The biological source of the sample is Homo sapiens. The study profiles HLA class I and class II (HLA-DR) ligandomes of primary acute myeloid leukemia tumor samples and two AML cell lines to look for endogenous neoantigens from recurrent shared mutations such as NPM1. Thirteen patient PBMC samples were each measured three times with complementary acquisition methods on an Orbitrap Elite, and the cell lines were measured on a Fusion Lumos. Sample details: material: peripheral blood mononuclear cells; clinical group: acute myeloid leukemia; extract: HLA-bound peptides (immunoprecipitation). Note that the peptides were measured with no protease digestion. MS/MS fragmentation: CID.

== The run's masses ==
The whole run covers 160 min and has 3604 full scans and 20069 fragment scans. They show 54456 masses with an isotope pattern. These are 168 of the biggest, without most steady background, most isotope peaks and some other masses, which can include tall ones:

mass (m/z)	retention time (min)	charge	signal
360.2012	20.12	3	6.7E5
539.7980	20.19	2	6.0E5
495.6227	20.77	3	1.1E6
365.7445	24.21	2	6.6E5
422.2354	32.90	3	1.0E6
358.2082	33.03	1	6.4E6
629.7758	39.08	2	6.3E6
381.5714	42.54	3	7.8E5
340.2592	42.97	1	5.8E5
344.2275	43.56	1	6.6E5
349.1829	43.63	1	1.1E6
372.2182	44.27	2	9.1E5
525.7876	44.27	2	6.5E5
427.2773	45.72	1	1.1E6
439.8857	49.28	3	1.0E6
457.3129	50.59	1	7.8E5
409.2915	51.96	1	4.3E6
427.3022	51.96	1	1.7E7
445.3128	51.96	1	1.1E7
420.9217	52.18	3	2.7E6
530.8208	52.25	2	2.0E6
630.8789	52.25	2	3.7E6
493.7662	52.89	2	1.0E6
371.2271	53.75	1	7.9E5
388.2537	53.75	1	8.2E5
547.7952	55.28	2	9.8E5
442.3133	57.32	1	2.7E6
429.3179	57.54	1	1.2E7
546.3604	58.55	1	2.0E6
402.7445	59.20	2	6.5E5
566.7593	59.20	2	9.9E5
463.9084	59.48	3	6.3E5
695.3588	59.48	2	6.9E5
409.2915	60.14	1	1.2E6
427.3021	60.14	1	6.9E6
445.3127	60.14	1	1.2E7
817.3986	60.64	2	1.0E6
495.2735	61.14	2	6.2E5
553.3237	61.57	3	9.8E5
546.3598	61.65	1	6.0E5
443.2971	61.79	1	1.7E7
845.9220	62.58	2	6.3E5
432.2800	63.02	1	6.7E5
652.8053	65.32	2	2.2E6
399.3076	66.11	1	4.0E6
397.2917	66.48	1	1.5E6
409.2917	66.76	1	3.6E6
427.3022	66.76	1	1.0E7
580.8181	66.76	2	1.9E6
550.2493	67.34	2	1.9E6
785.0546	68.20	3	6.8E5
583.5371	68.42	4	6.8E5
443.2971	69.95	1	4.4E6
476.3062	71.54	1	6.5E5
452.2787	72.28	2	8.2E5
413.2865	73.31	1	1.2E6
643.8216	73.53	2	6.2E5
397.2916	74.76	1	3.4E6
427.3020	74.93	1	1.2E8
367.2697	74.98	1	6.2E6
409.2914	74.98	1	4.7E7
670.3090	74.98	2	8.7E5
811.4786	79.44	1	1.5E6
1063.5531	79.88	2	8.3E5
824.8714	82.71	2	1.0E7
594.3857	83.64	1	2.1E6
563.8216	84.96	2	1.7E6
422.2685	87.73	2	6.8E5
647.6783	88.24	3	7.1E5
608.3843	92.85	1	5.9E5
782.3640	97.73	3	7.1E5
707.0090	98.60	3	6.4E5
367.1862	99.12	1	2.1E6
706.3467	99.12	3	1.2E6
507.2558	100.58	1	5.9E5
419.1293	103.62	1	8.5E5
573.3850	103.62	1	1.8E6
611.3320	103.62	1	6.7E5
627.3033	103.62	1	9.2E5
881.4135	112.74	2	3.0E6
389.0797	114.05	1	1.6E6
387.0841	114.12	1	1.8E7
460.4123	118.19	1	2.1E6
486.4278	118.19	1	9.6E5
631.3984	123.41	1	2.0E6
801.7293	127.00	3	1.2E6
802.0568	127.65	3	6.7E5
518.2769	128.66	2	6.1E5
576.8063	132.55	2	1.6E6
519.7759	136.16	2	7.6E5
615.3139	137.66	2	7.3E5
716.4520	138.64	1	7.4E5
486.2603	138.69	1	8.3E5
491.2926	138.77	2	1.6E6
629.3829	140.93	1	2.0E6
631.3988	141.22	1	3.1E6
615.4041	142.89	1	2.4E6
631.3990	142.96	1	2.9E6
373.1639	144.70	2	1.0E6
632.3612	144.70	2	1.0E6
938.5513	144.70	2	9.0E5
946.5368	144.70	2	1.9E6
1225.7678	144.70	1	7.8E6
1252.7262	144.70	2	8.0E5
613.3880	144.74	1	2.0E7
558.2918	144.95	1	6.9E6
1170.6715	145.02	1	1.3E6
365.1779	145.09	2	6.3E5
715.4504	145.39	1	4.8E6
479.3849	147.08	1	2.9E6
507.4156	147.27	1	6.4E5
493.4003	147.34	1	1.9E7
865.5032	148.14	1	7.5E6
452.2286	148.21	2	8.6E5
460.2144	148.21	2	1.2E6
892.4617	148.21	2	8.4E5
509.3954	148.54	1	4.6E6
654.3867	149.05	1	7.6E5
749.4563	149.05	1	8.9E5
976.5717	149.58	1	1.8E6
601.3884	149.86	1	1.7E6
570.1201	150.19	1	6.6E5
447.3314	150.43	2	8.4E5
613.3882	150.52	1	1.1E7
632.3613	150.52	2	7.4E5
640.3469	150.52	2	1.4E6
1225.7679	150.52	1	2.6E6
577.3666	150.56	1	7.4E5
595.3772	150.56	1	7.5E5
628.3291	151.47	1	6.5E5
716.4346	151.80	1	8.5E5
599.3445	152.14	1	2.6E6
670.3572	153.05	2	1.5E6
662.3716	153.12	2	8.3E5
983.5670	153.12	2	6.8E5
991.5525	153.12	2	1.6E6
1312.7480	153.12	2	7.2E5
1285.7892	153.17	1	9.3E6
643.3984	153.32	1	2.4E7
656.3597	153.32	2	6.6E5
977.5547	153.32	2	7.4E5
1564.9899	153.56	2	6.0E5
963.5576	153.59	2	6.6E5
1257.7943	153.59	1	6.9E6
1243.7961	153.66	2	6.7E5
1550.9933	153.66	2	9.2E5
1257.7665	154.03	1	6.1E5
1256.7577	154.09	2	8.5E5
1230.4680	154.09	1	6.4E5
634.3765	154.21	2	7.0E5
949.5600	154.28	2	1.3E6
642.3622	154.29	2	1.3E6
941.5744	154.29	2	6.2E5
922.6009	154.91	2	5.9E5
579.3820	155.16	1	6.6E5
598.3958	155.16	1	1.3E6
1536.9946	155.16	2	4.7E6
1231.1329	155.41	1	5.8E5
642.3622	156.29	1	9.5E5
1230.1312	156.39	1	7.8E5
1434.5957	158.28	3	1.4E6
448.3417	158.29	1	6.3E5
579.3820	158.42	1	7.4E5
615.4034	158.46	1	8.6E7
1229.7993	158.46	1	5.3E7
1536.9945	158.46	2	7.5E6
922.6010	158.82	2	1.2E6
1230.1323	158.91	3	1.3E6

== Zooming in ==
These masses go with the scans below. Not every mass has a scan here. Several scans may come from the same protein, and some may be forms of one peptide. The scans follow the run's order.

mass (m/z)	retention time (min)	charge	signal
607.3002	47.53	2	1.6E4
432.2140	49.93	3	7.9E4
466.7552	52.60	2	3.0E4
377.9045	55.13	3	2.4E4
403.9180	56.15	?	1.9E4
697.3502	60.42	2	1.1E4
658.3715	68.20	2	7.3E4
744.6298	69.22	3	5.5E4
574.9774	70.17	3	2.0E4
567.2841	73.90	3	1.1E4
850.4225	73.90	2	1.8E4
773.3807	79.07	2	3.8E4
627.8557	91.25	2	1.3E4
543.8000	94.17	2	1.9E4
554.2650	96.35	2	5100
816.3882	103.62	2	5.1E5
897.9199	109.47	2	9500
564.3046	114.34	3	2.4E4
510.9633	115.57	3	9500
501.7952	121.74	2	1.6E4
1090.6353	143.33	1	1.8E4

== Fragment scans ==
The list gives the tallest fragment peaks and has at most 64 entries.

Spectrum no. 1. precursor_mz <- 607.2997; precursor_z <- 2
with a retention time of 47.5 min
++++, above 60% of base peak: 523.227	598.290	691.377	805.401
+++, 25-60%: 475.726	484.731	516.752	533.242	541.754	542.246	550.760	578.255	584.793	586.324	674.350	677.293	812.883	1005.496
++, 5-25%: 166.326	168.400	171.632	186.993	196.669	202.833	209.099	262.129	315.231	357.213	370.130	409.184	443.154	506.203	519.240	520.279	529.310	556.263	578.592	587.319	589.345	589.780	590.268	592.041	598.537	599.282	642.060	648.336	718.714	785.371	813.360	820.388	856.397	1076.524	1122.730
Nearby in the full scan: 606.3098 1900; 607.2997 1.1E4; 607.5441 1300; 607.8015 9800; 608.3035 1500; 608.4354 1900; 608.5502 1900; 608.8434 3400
Fragment annotation: {"523.23": "b5", "598.29": "parent-H2O 2+", "691.38": "y6", "805.40": "b8", "541.75": "b10 2+", "674.35": "y6-NH3", "533.24": "b10-NH3 2+", "1005.50": "y9", "484.73": "b9 2+", "475.73": "b9-H2O 2+", "677.29": "b7", "262.13": "b3-H2O", "409.18": "b4", "209.10": "b2", "1076.52": "y10", "520.28": "y4-NH3", "506.20": "b5-NH3"}
First choice: HAAENPGKYNI
Estimated probability: 99%

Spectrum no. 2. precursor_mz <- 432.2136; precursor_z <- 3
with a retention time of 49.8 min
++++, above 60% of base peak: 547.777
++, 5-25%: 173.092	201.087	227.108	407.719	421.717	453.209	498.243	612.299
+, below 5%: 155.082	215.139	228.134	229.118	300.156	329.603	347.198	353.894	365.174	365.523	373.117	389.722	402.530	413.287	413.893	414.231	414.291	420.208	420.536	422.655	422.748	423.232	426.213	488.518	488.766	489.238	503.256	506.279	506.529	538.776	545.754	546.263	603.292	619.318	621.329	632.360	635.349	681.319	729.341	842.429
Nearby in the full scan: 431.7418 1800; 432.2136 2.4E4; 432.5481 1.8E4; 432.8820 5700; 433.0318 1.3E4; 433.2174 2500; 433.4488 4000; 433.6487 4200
Fragment annotation: {"547.78": "y10 2+", "453.21": "y4", "498.24": "y9 2+", "201.09": "b2", "173.09": "a2", "227.11": "y4 2+", "612.30": "y11 2+", "421.72": "b8 2+", "489.24": "y9-H2O 2+", "729.34": "b7", "300.16": "b3", "603.29": "b11 2+", "365.52": "y10 3+", "842.43": "b8", "426.21": "parent-H2O 3+", "681.32": "y6", "414.23": "int(VEGK)", "538.78": "y10-H2O 2+", "365.17": "b7 2+", "229.12": "int(EV)"}
First choice: AEVEGKDLPEHA
Estimated probability: 99%

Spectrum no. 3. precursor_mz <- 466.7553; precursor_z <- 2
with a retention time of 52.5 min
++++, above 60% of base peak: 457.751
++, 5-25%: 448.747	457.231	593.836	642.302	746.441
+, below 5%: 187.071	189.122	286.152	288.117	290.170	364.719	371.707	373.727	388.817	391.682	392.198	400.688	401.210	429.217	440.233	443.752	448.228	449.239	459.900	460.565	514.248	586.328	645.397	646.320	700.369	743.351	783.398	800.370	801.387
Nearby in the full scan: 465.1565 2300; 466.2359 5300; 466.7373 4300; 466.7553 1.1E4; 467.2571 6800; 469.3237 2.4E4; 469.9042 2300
Fragment annotation: {"457.75": "parent-H2O 2+", "746.44": "y7", "373.73": "y7 2+", "392.20": "b8-H2O 2+", "645.40": "y6", "401.21": "b8 2+", "364.72": "y7-H2O 2+", "187.07": "b2", "700.37": "b7", "288.12": "b3", "783.40": "b8-H2O", "586.33": "b6"}
First choice: ADTGKLNTL
Estimated probability: 98%

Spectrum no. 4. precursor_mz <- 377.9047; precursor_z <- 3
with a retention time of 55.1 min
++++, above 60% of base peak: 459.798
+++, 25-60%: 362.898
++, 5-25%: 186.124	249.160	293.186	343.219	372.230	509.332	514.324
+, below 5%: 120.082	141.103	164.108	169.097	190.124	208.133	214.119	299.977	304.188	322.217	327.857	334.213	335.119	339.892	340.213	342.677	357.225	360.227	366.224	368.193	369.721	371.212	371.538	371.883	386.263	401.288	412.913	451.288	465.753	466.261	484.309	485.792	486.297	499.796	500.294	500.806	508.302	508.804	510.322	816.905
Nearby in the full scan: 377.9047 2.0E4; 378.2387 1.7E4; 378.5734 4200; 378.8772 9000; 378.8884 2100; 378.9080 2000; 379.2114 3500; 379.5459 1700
Fragment annotation: {"459.80": "y7 2+", "372.23": "parent-NH3 3+", "186.12": "a2", "509.33": "y8 2+", "214.12": "b2", "339.89": "y8 3+", "500.81": "b8 2+", "451.29": "y7-NH3 2+", "120.08": "Imm-F", "386.26": "y6 2+", "401.29": "y3", "322.22": "y5 2+"}
First choice: NVFKNKRIL
Estimated probability: 95%

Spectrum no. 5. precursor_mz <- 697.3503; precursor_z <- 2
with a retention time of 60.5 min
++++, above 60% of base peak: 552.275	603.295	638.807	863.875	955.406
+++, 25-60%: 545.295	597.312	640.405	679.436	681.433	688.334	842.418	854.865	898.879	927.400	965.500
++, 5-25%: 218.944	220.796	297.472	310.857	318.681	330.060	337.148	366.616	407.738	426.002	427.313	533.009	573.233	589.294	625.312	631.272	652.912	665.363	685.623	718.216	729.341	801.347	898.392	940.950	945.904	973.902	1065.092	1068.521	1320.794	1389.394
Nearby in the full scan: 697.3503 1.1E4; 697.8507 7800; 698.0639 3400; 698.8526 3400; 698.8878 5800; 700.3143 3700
Relative to scan 2, the neutral mass is about 99.07 Da heavier. The peaks in common include scan 2's b7, b8 and b11 2+. Shifted by that mass, divided by the ion's charge: scan 2's y4 to 552.28 (y5 here), y10 2+ to 597.31 (y11 2+ here).
Fragment annotation: {"603.30": "b11 2+", "638.81": "b12 2+", "552.28": "y5", "597.31": "y11 2+", "842.42": "b8", "965.50": "y9", "729.34": "b7", "1068.52": "b10", "665.36": "y6"}
First choice: AEVEGKDLPEHAV
Estimated probability: 99%

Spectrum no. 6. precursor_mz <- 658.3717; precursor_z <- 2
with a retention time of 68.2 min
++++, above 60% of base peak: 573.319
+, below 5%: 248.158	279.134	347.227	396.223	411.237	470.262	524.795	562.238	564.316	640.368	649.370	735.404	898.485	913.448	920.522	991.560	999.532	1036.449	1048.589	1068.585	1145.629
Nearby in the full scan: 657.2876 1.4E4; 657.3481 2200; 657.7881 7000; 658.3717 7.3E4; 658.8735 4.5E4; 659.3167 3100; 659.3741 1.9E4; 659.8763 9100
Fragment annotation: {"573.32": "y11 2+", "564.32": "b7-NH3", "920.52": "y8", "649.37": "parent-H2O 2+", "1145.63": "y11", "735.40": "y6", "411.24": "int(PGAGK)", "396.22": "b5", "1068.59": "b11", "991.56": "y9", "248.16": "y2", "1048.59": "y10", "524.80": "y10 2+", "347.23": "y3"}
First choice: GLPGAGKTTWVTK
Estimated probability: 99%

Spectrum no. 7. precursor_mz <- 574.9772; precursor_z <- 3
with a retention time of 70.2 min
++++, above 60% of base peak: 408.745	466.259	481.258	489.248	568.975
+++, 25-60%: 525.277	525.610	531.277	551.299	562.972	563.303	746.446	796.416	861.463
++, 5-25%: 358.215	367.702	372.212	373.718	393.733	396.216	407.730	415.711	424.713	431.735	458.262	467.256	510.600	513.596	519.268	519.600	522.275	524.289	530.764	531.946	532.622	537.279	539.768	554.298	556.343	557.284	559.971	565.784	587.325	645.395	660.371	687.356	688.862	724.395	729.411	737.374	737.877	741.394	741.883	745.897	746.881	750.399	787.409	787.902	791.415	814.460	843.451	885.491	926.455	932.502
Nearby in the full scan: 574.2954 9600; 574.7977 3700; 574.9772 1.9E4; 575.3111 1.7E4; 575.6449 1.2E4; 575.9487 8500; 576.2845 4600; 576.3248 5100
Compared with scan 3, this peptide measures about 790.41 Da heavier. Recurring here: scan 3's y6, y7 and y7 2+. Moved by the same mass, divided by the ion's charge: scan 3's b8 2+ to 796.42 (b15 2+ here).
Fragment annotation: {"489.25": "b9 2+", "568.98": "parent-H2O 3+", "746.45": "y7", "861.46": "y8", "796.42": "b15 2+", "551.30": "y15 3+", "745.90": "b14 2+", "431.74": "b8 2+", "660.37": "b6", "645.40": "y6", "396.22": "b7 2+", "787.90": "b15-NH3 2+", "932.50": "y9", "724.40": "y13 2+", "530.76": "b10-H2O 2+", "539.77": "b10 2+", "843.45": "y8-H2O", "373.72": "y7 2+", "688.86": "b13 2+", "737.88": "b14-NH3 2+ M+1", "791.42": "b7", "787.41": "b15-H2O 2+", "737.37": "b14-NH3 2+", "729.41": "y7-NH3"}
First choice: AGFKKQMADTGKLNTL
Estimated probability: 99%

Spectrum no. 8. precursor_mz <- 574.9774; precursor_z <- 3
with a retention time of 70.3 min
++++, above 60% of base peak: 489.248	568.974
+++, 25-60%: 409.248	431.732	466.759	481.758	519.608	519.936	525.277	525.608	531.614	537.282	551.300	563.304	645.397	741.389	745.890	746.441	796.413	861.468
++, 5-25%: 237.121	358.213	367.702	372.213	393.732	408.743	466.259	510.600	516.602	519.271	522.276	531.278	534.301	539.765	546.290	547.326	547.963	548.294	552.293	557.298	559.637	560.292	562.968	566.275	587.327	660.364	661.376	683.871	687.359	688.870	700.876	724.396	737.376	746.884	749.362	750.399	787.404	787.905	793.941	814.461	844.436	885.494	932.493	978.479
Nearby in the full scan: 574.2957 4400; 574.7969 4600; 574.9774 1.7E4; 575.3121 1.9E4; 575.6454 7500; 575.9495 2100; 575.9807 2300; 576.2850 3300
Same precursor as scan 7 and at about the same time. Recurring here: scan 7's b14 2+, b15 2+, y6, y7, y8, y9, y13 2+ and y15 3+.
Fragment annotation: {"568.97": "parent-H2O 3+", "489.25": "b9 2+", "861.47": "y8", "466.76": "y9 2+", "796.41": "b15 2+", "746.44": "y7", "745.89": "b14 2+", "431.73": "b8 2+", "645.40": "y6", "551.30": "y15 3+", "688.87": "b13 2+", "724.40": "y13 2+", "932.49": "y9", "660.36": "y12 2+", "539.77": "b10 2+", "844.44": "b8-H2O", "787.91": "b15-NH3 2+", "737.38": "b14-NH3 2+", "787.40": "b15-H2O 2+"}
First choice: AGFKKQMADTGKLNTL
Estimated probability: 99%

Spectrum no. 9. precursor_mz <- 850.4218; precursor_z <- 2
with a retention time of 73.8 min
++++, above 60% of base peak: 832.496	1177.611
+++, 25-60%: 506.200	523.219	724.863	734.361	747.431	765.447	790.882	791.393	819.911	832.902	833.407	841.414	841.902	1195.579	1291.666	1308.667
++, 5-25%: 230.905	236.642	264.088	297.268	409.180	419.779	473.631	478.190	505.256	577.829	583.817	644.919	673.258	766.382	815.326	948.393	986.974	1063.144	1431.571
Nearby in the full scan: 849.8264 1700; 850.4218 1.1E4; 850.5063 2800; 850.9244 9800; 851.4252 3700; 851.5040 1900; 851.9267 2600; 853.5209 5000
Against scan 1, the neutral mass is about 486.24 Da heavier. The peaks in common include that scan's b4 and b5. Moved by the same mass: scan 1's y6 to 1177.61 (y11 here).
Fragment annotation: {"1177.61": "y11", "1195.58": "b11", "841.41": "parent-H2O 2+", "1308.67": "b12", "523.22": "b5", "790.88": "b15 2+", "841.90": "parent-NH3 2+", "1291.67": "y12", "724.86": "b14-H2O 2+", "506.20": "b5-NH3", "505.26": "y5", "409.18": "b4"}
First choice: HAAENPGKYNILGTNT
Estimated probability: 90%

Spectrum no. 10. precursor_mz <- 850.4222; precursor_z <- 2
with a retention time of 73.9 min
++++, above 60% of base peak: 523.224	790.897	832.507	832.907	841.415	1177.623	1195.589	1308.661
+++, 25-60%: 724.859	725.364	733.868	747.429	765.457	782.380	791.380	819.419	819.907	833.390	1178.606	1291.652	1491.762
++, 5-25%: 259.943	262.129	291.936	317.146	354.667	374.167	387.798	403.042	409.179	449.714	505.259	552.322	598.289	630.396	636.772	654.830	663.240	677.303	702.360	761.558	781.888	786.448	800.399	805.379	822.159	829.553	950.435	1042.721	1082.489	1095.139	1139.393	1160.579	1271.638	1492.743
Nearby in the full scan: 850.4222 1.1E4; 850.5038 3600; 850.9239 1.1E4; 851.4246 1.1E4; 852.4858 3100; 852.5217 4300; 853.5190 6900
Same precursor as scan 9 and at about the same time. The peaks in common include that scan's b4, b5, b11, b12, b15 2+, y5, y11 and y12.
Fragment annotation: {"1177.62": "y11", "1195.59": "b11", "841.42": "parent-H2O 2+", "1308.66": "b12", "523.22": "b5", "790.90": "b15 2+", "725.36": "b14-NH3 2+", "733.87": "b14 2+", "1491.76": "y14", "782.38": "b15-NH3 2+", "724.86": "b14-H2O 2+", "1291.65": "y12", "1082.49": "b10", "805.38": "b8", "1160.58": "y11-NH3", "505.26": "y5", "409.18": "b4", "598.29": "b11 2+", "654.83": "b12 2+", "677.30": "b7", "374.17": "y4-H2O", "781.89": "y15 2+", "950.44": "b9-H2O", "262.13": "b3-H2O", "317.15": "y3-H2O"}
First choice: HAAENPGKYNILGTNT
Estimated probability: 99%

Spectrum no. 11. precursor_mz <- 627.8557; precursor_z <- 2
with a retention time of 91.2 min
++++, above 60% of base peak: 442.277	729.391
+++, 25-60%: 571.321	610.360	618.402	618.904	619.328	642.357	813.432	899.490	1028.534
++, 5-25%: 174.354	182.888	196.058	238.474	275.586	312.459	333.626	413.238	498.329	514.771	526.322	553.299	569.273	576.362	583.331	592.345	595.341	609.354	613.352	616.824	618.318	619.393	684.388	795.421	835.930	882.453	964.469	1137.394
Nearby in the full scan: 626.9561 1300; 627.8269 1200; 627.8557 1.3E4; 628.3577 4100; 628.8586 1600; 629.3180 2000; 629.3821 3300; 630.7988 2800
Fragment annotation: {"442.28": "y4", "729.39": "y7", "571.32": "y5", "642.36": "y6", "813.43": "b8", "1028.53": "y10", "899.49": "y9", "526.32": "b5", "583.33": "b11 2+", "514.77": "y10 2+", "498.33": "a5", "613.35": "b6", "413.24": "b4", "795.42": "b8-H2O", "684.39": "b7", "595.34": "b6-H2O"}
First choice: LIEGLSAEPRVA
Estimated probability: 99%

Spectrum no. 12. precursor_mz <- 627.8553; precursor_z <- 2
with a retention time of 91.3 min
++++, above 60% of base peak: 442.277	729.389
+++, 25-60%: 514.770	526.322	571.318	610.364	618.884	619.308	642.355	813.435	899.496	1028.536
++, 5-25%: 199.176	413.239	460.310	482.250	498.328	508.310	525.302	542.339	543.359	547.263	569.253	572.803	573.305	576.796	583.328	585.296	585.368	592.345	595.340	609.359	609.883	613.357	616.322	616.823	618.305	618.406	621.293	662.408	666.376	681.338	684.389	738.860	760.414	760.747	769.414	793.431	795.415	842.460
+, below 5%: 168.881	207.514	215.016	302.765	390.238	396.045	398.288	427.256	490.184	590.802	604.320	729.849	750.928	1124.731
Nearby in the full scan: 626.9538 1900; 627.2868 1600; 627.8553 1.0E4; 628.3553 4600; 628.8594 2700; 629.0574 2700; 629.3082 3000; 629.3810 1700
Same precursor as scan 11 and at about the same time. Shared peaks include scan 11's b11 2+, y4, y5, y6, y7, y9, y10 and y10 2+.
Fragment annotation: {"442.28": "y4", "729.39": "y7", "571.32": "y5", "813.44": "b8", "642.36": "y6", "514.77": "y10 2+", "526.32": "b5", "899.50": "y9", "1028.54": "y10", "583.33": "b11 2+", "498.33": "a5", "413.24": "b4", "613.36": "b6", "684.39": "b7", "666.38": "b7-H2O", "795.42": "b8-H2O", "595.34": "b6-H2O", "508.31": "b5-H2O"}
First choice: LIEGLSAEPRVA
Estimated probability: 99%

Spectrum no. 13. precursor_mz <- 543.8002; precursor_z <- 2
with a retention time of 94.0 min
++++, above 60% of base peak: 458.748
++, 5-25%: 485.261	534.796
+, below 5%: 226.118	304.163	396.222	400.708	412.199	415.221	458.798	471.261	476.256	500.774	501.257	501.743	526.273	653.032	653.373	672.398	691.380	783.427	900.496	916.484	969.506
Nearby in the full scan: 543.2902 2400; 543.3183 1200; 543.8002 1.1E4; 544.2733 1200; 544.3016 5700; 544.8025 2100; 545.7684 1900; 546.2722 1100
Against scan 6, the neutral mass is about 229.14 Da lighter. Shared peaks include scan 6's b5. Moved by the same mass, divided by the ion's charge: scan 6's y8 to 691.38 (y6 here), y11 to 916.48 (y9 here), y11 2+ to 458.75 (y9 2+ here).
Fragment annotation: {"458.75": "y9 2+", "485.26": "b10 2+", "534.80": "parent-H2O 2+", "396.22": "b5", "691.38": "y6", "476.26": "b10-H2O 2+", "226.12": "int(PGA)", "783.43": "b9", "969.51": "b10", "916.48": "y9", "304.16": "y2"}
First choice: GLPGAGKTTWV
Estimated probability: 90%

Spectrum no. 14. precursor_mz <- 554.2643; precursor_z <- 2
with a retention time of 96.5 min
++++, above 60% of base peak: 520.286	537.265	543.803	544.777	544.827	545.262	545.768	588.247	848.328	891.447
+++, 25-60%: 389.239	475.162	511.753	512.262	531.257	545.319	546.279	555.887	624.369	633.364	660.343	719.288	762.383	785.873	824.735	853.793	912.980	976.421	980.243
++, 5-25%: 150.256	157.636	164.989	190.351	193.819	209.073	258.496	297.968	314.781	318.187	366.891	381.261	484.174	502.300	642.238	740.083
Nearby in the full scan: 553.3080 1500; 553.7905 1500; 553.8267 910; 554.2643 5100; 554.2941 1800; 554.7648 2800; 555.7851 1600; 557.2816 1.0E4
Fragment annotation: {"520.29": "y4", "545.77": "parent-H2O 2+ M+1", "848.33": "b7", "588.25": "b5", "891.45": "y7", "545.26": "parent-H2O 2+", "633.36": "y5", "389.24": "y3", "475.16": "b4", "976.42": "b8", "719.29": "b6"}
First choice: TDEEIMEKL
Estimated probability: 95%

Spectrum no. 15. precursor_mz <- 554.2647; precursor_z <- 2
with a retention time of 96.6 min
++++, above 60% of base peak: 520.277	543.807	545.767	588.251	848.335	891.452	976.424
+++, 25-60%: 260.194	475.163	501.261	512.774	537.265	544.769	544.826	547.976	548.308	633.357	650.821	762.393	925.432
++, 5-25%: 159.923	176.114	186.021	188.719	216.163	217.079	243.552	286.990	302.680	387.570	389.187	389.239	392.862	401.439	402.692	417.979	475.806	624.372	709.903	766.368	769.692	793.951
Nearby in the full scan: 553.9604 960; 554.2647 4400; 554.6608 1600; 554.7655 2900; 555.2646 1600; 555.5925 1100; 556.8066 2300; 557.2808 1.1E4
The same precursor as scan 14 and at about the same time. Recurring here: scan 14's b4, b5, b7, b8, y3, y4, y5 and y7.
Fragment annotation: {"848.34": "b7", "891.45": "y7", "520.28": "y4", "588.25": "b5", "976.42": "b8", "633.36": "y5", "260.19": "y2", "762.39": "y6", "475.16": "b4", "389.24": "y3", "217.08": "b2"}
First choice: TDEEIMEKL
Estimated probability: 98%

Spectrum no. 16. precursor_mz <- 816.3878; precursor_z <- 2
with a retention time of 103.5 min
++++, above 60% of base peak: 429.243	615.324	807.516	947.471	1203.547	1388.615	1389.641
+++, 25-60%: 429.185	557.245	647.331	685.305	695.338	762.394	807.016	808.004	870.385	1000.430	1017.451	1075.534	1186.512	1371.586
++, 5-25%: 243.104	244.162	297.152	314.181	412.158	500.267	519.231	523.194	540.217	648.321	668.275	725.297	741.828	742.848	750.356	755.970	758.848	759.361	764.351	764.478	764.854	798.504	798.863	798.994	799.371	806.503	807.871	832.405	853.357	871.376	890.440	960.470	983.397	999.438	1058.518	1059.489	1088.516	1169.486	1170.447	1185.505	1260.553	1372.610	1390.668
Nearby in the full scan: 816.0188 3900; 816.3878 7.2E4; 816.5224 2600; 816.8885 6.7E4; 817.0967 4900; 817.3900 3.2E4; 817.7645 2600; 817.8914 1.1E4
Fragment annotation: {"615.32": "y5", "1203.55": "b9", "947.47": "y8", "1388.62": "b11", "429.24": "y4", "695.34": "y11 2+", "1017.45": "b8", "685.31": "b5", "1186.51": "b9-NH3", "1075.53": "y9", "762.39": "y6", "429.19": "b3", "1000.43": "b8-NH3", "870.39": "b7", "557.25": "b4", "1371.59": "b11-NH3", "759.36": "y12 2+", "853.36": "b7-NH3", "807.87": "parent-NH3 2+", "1058.52": "y9-NH3", "750.36": "b12-NH3 2+", "1185.51": "b9-H2O", "314.18": "int(GQK)", "244.16": "y2", "519.23": "int(GQFW)", "540.22": "b4-NH3", "1260.55": "b10", "890.44": "y7", "758.85": "b12 2+", "725.30": "b6-NH3", "668.28": "b5-NH3", "243.10": "b2", "999.44": "b8-H2O", "412.16": "b3-NH3"}
First choice: NQWQQGQFWGQKP
Estimated probability: 99%

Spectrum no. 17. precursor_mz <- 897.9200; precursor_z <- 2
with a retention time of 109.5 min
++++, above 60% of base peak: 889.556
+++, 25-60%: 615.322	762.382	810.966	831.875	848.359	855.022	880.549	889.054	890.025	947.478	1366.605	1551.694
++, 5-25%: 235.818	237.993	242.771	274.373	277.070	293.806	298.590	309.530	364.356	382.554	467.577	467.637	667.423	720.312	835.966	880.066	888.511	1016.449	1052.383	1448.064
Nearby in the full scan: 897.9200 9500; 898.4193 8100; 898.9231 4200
Compared with scan 16, the neutral mass is about 163.06 Da heavier. The peaks in common include that scan's y5, y6 and y8. Shifted by that mass: scan 16's b4 to 720.31 (b5 here), b5 to 848.36 (b6 here), b9 to 1366.61 (b10 here), b11 to 1551.69 (b12 here).
Fragment annotation: {"1366.61": "b10", "1551.69": "b12", "615.32": "y5", "848.36": "b6", "947.48": "y8", "762.38": "y6", "831.88": "b13-NH3 2+", "720.31": "b5"}
First choice: YNQWQQGQFWGQKP
Estimated probability: 90%

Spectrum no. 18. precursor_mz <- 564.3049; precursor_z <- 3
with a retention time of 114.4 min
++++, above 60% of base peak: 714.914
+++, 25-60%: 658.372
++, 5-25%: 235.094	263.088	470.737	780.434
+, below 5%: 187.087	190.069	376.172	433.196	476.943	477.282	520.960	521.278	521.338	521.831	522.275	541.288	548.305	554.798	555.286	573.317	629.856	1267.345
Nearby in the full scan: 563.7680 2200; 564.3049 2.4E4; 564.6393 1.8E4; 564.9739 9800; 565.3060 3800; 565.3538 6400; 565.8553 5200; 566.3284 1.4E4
Fragment annotation: {"714.91": "y14 2+", "658.37": "y13 2+", "780.43": "y15 2+", "263.09": "b2", "235.09": "a2", "573.32": "y11 2+", "376.17": "b3", "477.28": "y14 3+ M+1", "629.86": "y12 2+", "476.94": "y14 3+", "433.20": "b4"}
First choice: MMIGLPGAGKTTWVTK
Estimated probability: 90%

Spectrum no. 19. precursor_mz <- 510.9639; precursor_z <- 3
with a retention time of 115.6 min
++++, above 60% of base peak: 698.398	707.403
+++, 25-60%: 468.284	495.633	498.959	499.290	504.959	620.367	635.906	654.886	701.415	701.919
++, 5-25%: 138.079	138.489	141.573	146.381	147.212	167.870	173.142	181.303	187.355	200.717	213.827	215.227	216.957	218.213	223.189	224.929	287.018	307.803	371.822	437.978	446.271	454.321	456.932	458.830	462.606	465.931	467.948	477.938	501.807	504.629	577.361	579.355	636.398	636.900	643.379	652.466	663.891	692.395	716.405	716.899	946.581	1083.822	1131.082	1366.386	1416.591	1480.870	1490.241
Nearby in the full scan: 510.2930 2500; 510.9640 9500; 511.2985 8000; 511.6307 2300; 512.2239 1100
Fragment annotation: {"698.40": "b12-H2O 2+", "707.40": "b12 2+", "635.91": "y11 2+", "654.89": "b11-H2O 2+", "620.37": "b10 2+", "504.96": "parent-H2O 3+", "468.28": "y12 3+ M+1", "701.92": "y12 2+ M+1", "701.42": "y12 2+", "467.95": "y12 3+", "663.89": "b11 2+", "579.36": "y10 2+"}
First choice: (ac)-SMLRLQKRLASSV
Estimated probability: 99%

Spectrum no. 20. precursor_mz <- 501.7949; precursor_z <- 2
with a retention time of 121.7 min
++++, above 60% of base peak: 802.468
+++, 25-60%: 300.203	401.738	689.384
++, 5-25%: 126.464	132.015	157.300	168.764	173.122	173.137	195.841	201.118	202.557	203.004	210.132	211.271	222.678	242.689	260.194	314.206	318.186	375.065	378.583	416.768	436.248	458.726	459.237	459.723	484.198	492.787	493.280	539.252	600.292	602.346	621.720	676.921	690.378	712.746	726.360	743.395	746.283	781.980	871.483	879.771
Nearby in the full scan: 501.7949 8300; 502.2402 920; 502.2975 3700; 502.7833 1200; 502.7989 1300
Fragment annotation: {"802.47": "y7", "689.38": "y6", "401.74": "y7 2+", "492.79": "parent-H2O 2+", "871.48": "b8", "314.21": "b3", "743.40": "b7", "260.19": "y2", "493.28": "parent-NH3 2+", "726.36": "b7-NH3", "602.35": "y5", "436.25": "b8 2+"}
First choice: SLLSNDLKL
Estimated probability: 85%

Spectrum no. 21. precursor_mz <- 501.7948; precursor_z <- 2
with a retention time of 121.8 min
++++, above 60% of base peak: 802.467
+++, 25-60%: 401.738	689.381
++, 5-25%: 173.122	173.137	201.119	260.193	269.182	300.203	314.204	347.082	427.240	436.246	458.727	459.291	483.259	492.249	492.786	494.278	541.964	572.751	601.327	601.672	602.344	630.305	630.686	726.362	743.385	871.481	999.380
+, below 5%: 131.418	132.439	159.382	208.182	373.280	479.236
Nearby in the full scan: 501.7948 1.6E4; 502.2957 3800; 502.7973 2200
Same precursor as scan 20 and at about the same time. Recurring here: that scan's b7, b8, b8 2+, y2, y5, y6, y7 and y7 2+.
Fragment annotation: {"802.47": "y7", "689.38": "y6", "401.74": "y7 2+", "492.79": "parent-H2O 2+", "201.12": "b2", "436.25": "b8 2+", "871.48": "b8", "743.39": "b7", "260.19": "y2", "314.20": "b3", "602.34": "y5", "630.31": "b6", "726.36": "b7-NH3", "427.24": "b8-H2O 2+", "373.28": "y3"}
First choice: SLLSNDLKL
Estimated probability: 95%

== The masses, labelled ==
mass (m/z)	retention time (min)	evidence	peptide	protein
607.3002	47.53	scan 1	HAAENPGKYNI	HNRNPU
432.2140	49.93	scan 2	AEVEGKDLPEHA	HNRNPU
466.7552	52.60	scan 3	ADTGKLNTL	HNRNPU
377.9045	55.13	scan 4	NVFKNKRIL	RPL19
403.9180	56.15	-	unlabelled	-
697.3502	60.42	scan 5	AEVEGKDLPEHAV	HNRNPU
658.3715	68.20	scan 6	GLPGAGKTTWVTK	HNRNPU
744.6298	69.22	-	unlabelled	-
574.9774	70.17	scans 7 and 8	AGFKKQMADTGKLNTL	HNRNPU
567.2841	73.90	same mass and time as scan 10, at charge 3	HAAENPGKYNILGTNT	HNRNPU
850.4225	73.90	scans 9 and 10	HAAENPGKYNILGTNT	HNRNPU
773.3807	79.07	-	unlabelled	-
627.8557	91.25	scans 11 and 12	LIEGLSAEPRVA	KPNB1
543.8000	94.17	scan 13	GLPGAGKTTWV	HNRNPU
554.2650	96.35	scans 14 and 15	TDEEIMEKL	PAK2
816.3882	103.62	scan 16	NQWQQGQFWGQKP	HNRNPU
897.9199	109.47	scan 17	YNQWQQGQFWGQKP	HNRNPU
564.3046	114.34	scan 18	MMIGLPGAGKTTWVTK	HNRNPU
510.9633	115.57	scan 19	(ac)-SMLRLQKRLASSV	RPL19
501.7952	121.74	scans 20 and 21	SLLSNDLKL	IFI16 (or a close relative)
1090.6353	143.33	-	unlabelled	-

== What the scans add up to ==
- Scans 1, 2, 3, 5, 6, 7, 8, 9, 10, 13, 16, 17 and 18: 11 peptides of Heterogeneous nuclear ribonucleoprotein U (HNRNPU, Q00839). These scans cover residues 501-532, 540-555, 621-633 and 802-815 of its 825 residues.
- Scans 4 and 19: 2 peptides of Large ribosomal subunit protein eL19 (RPL19, P84098). These scans cover residues 2-14 and 130-138 of its 196 residues.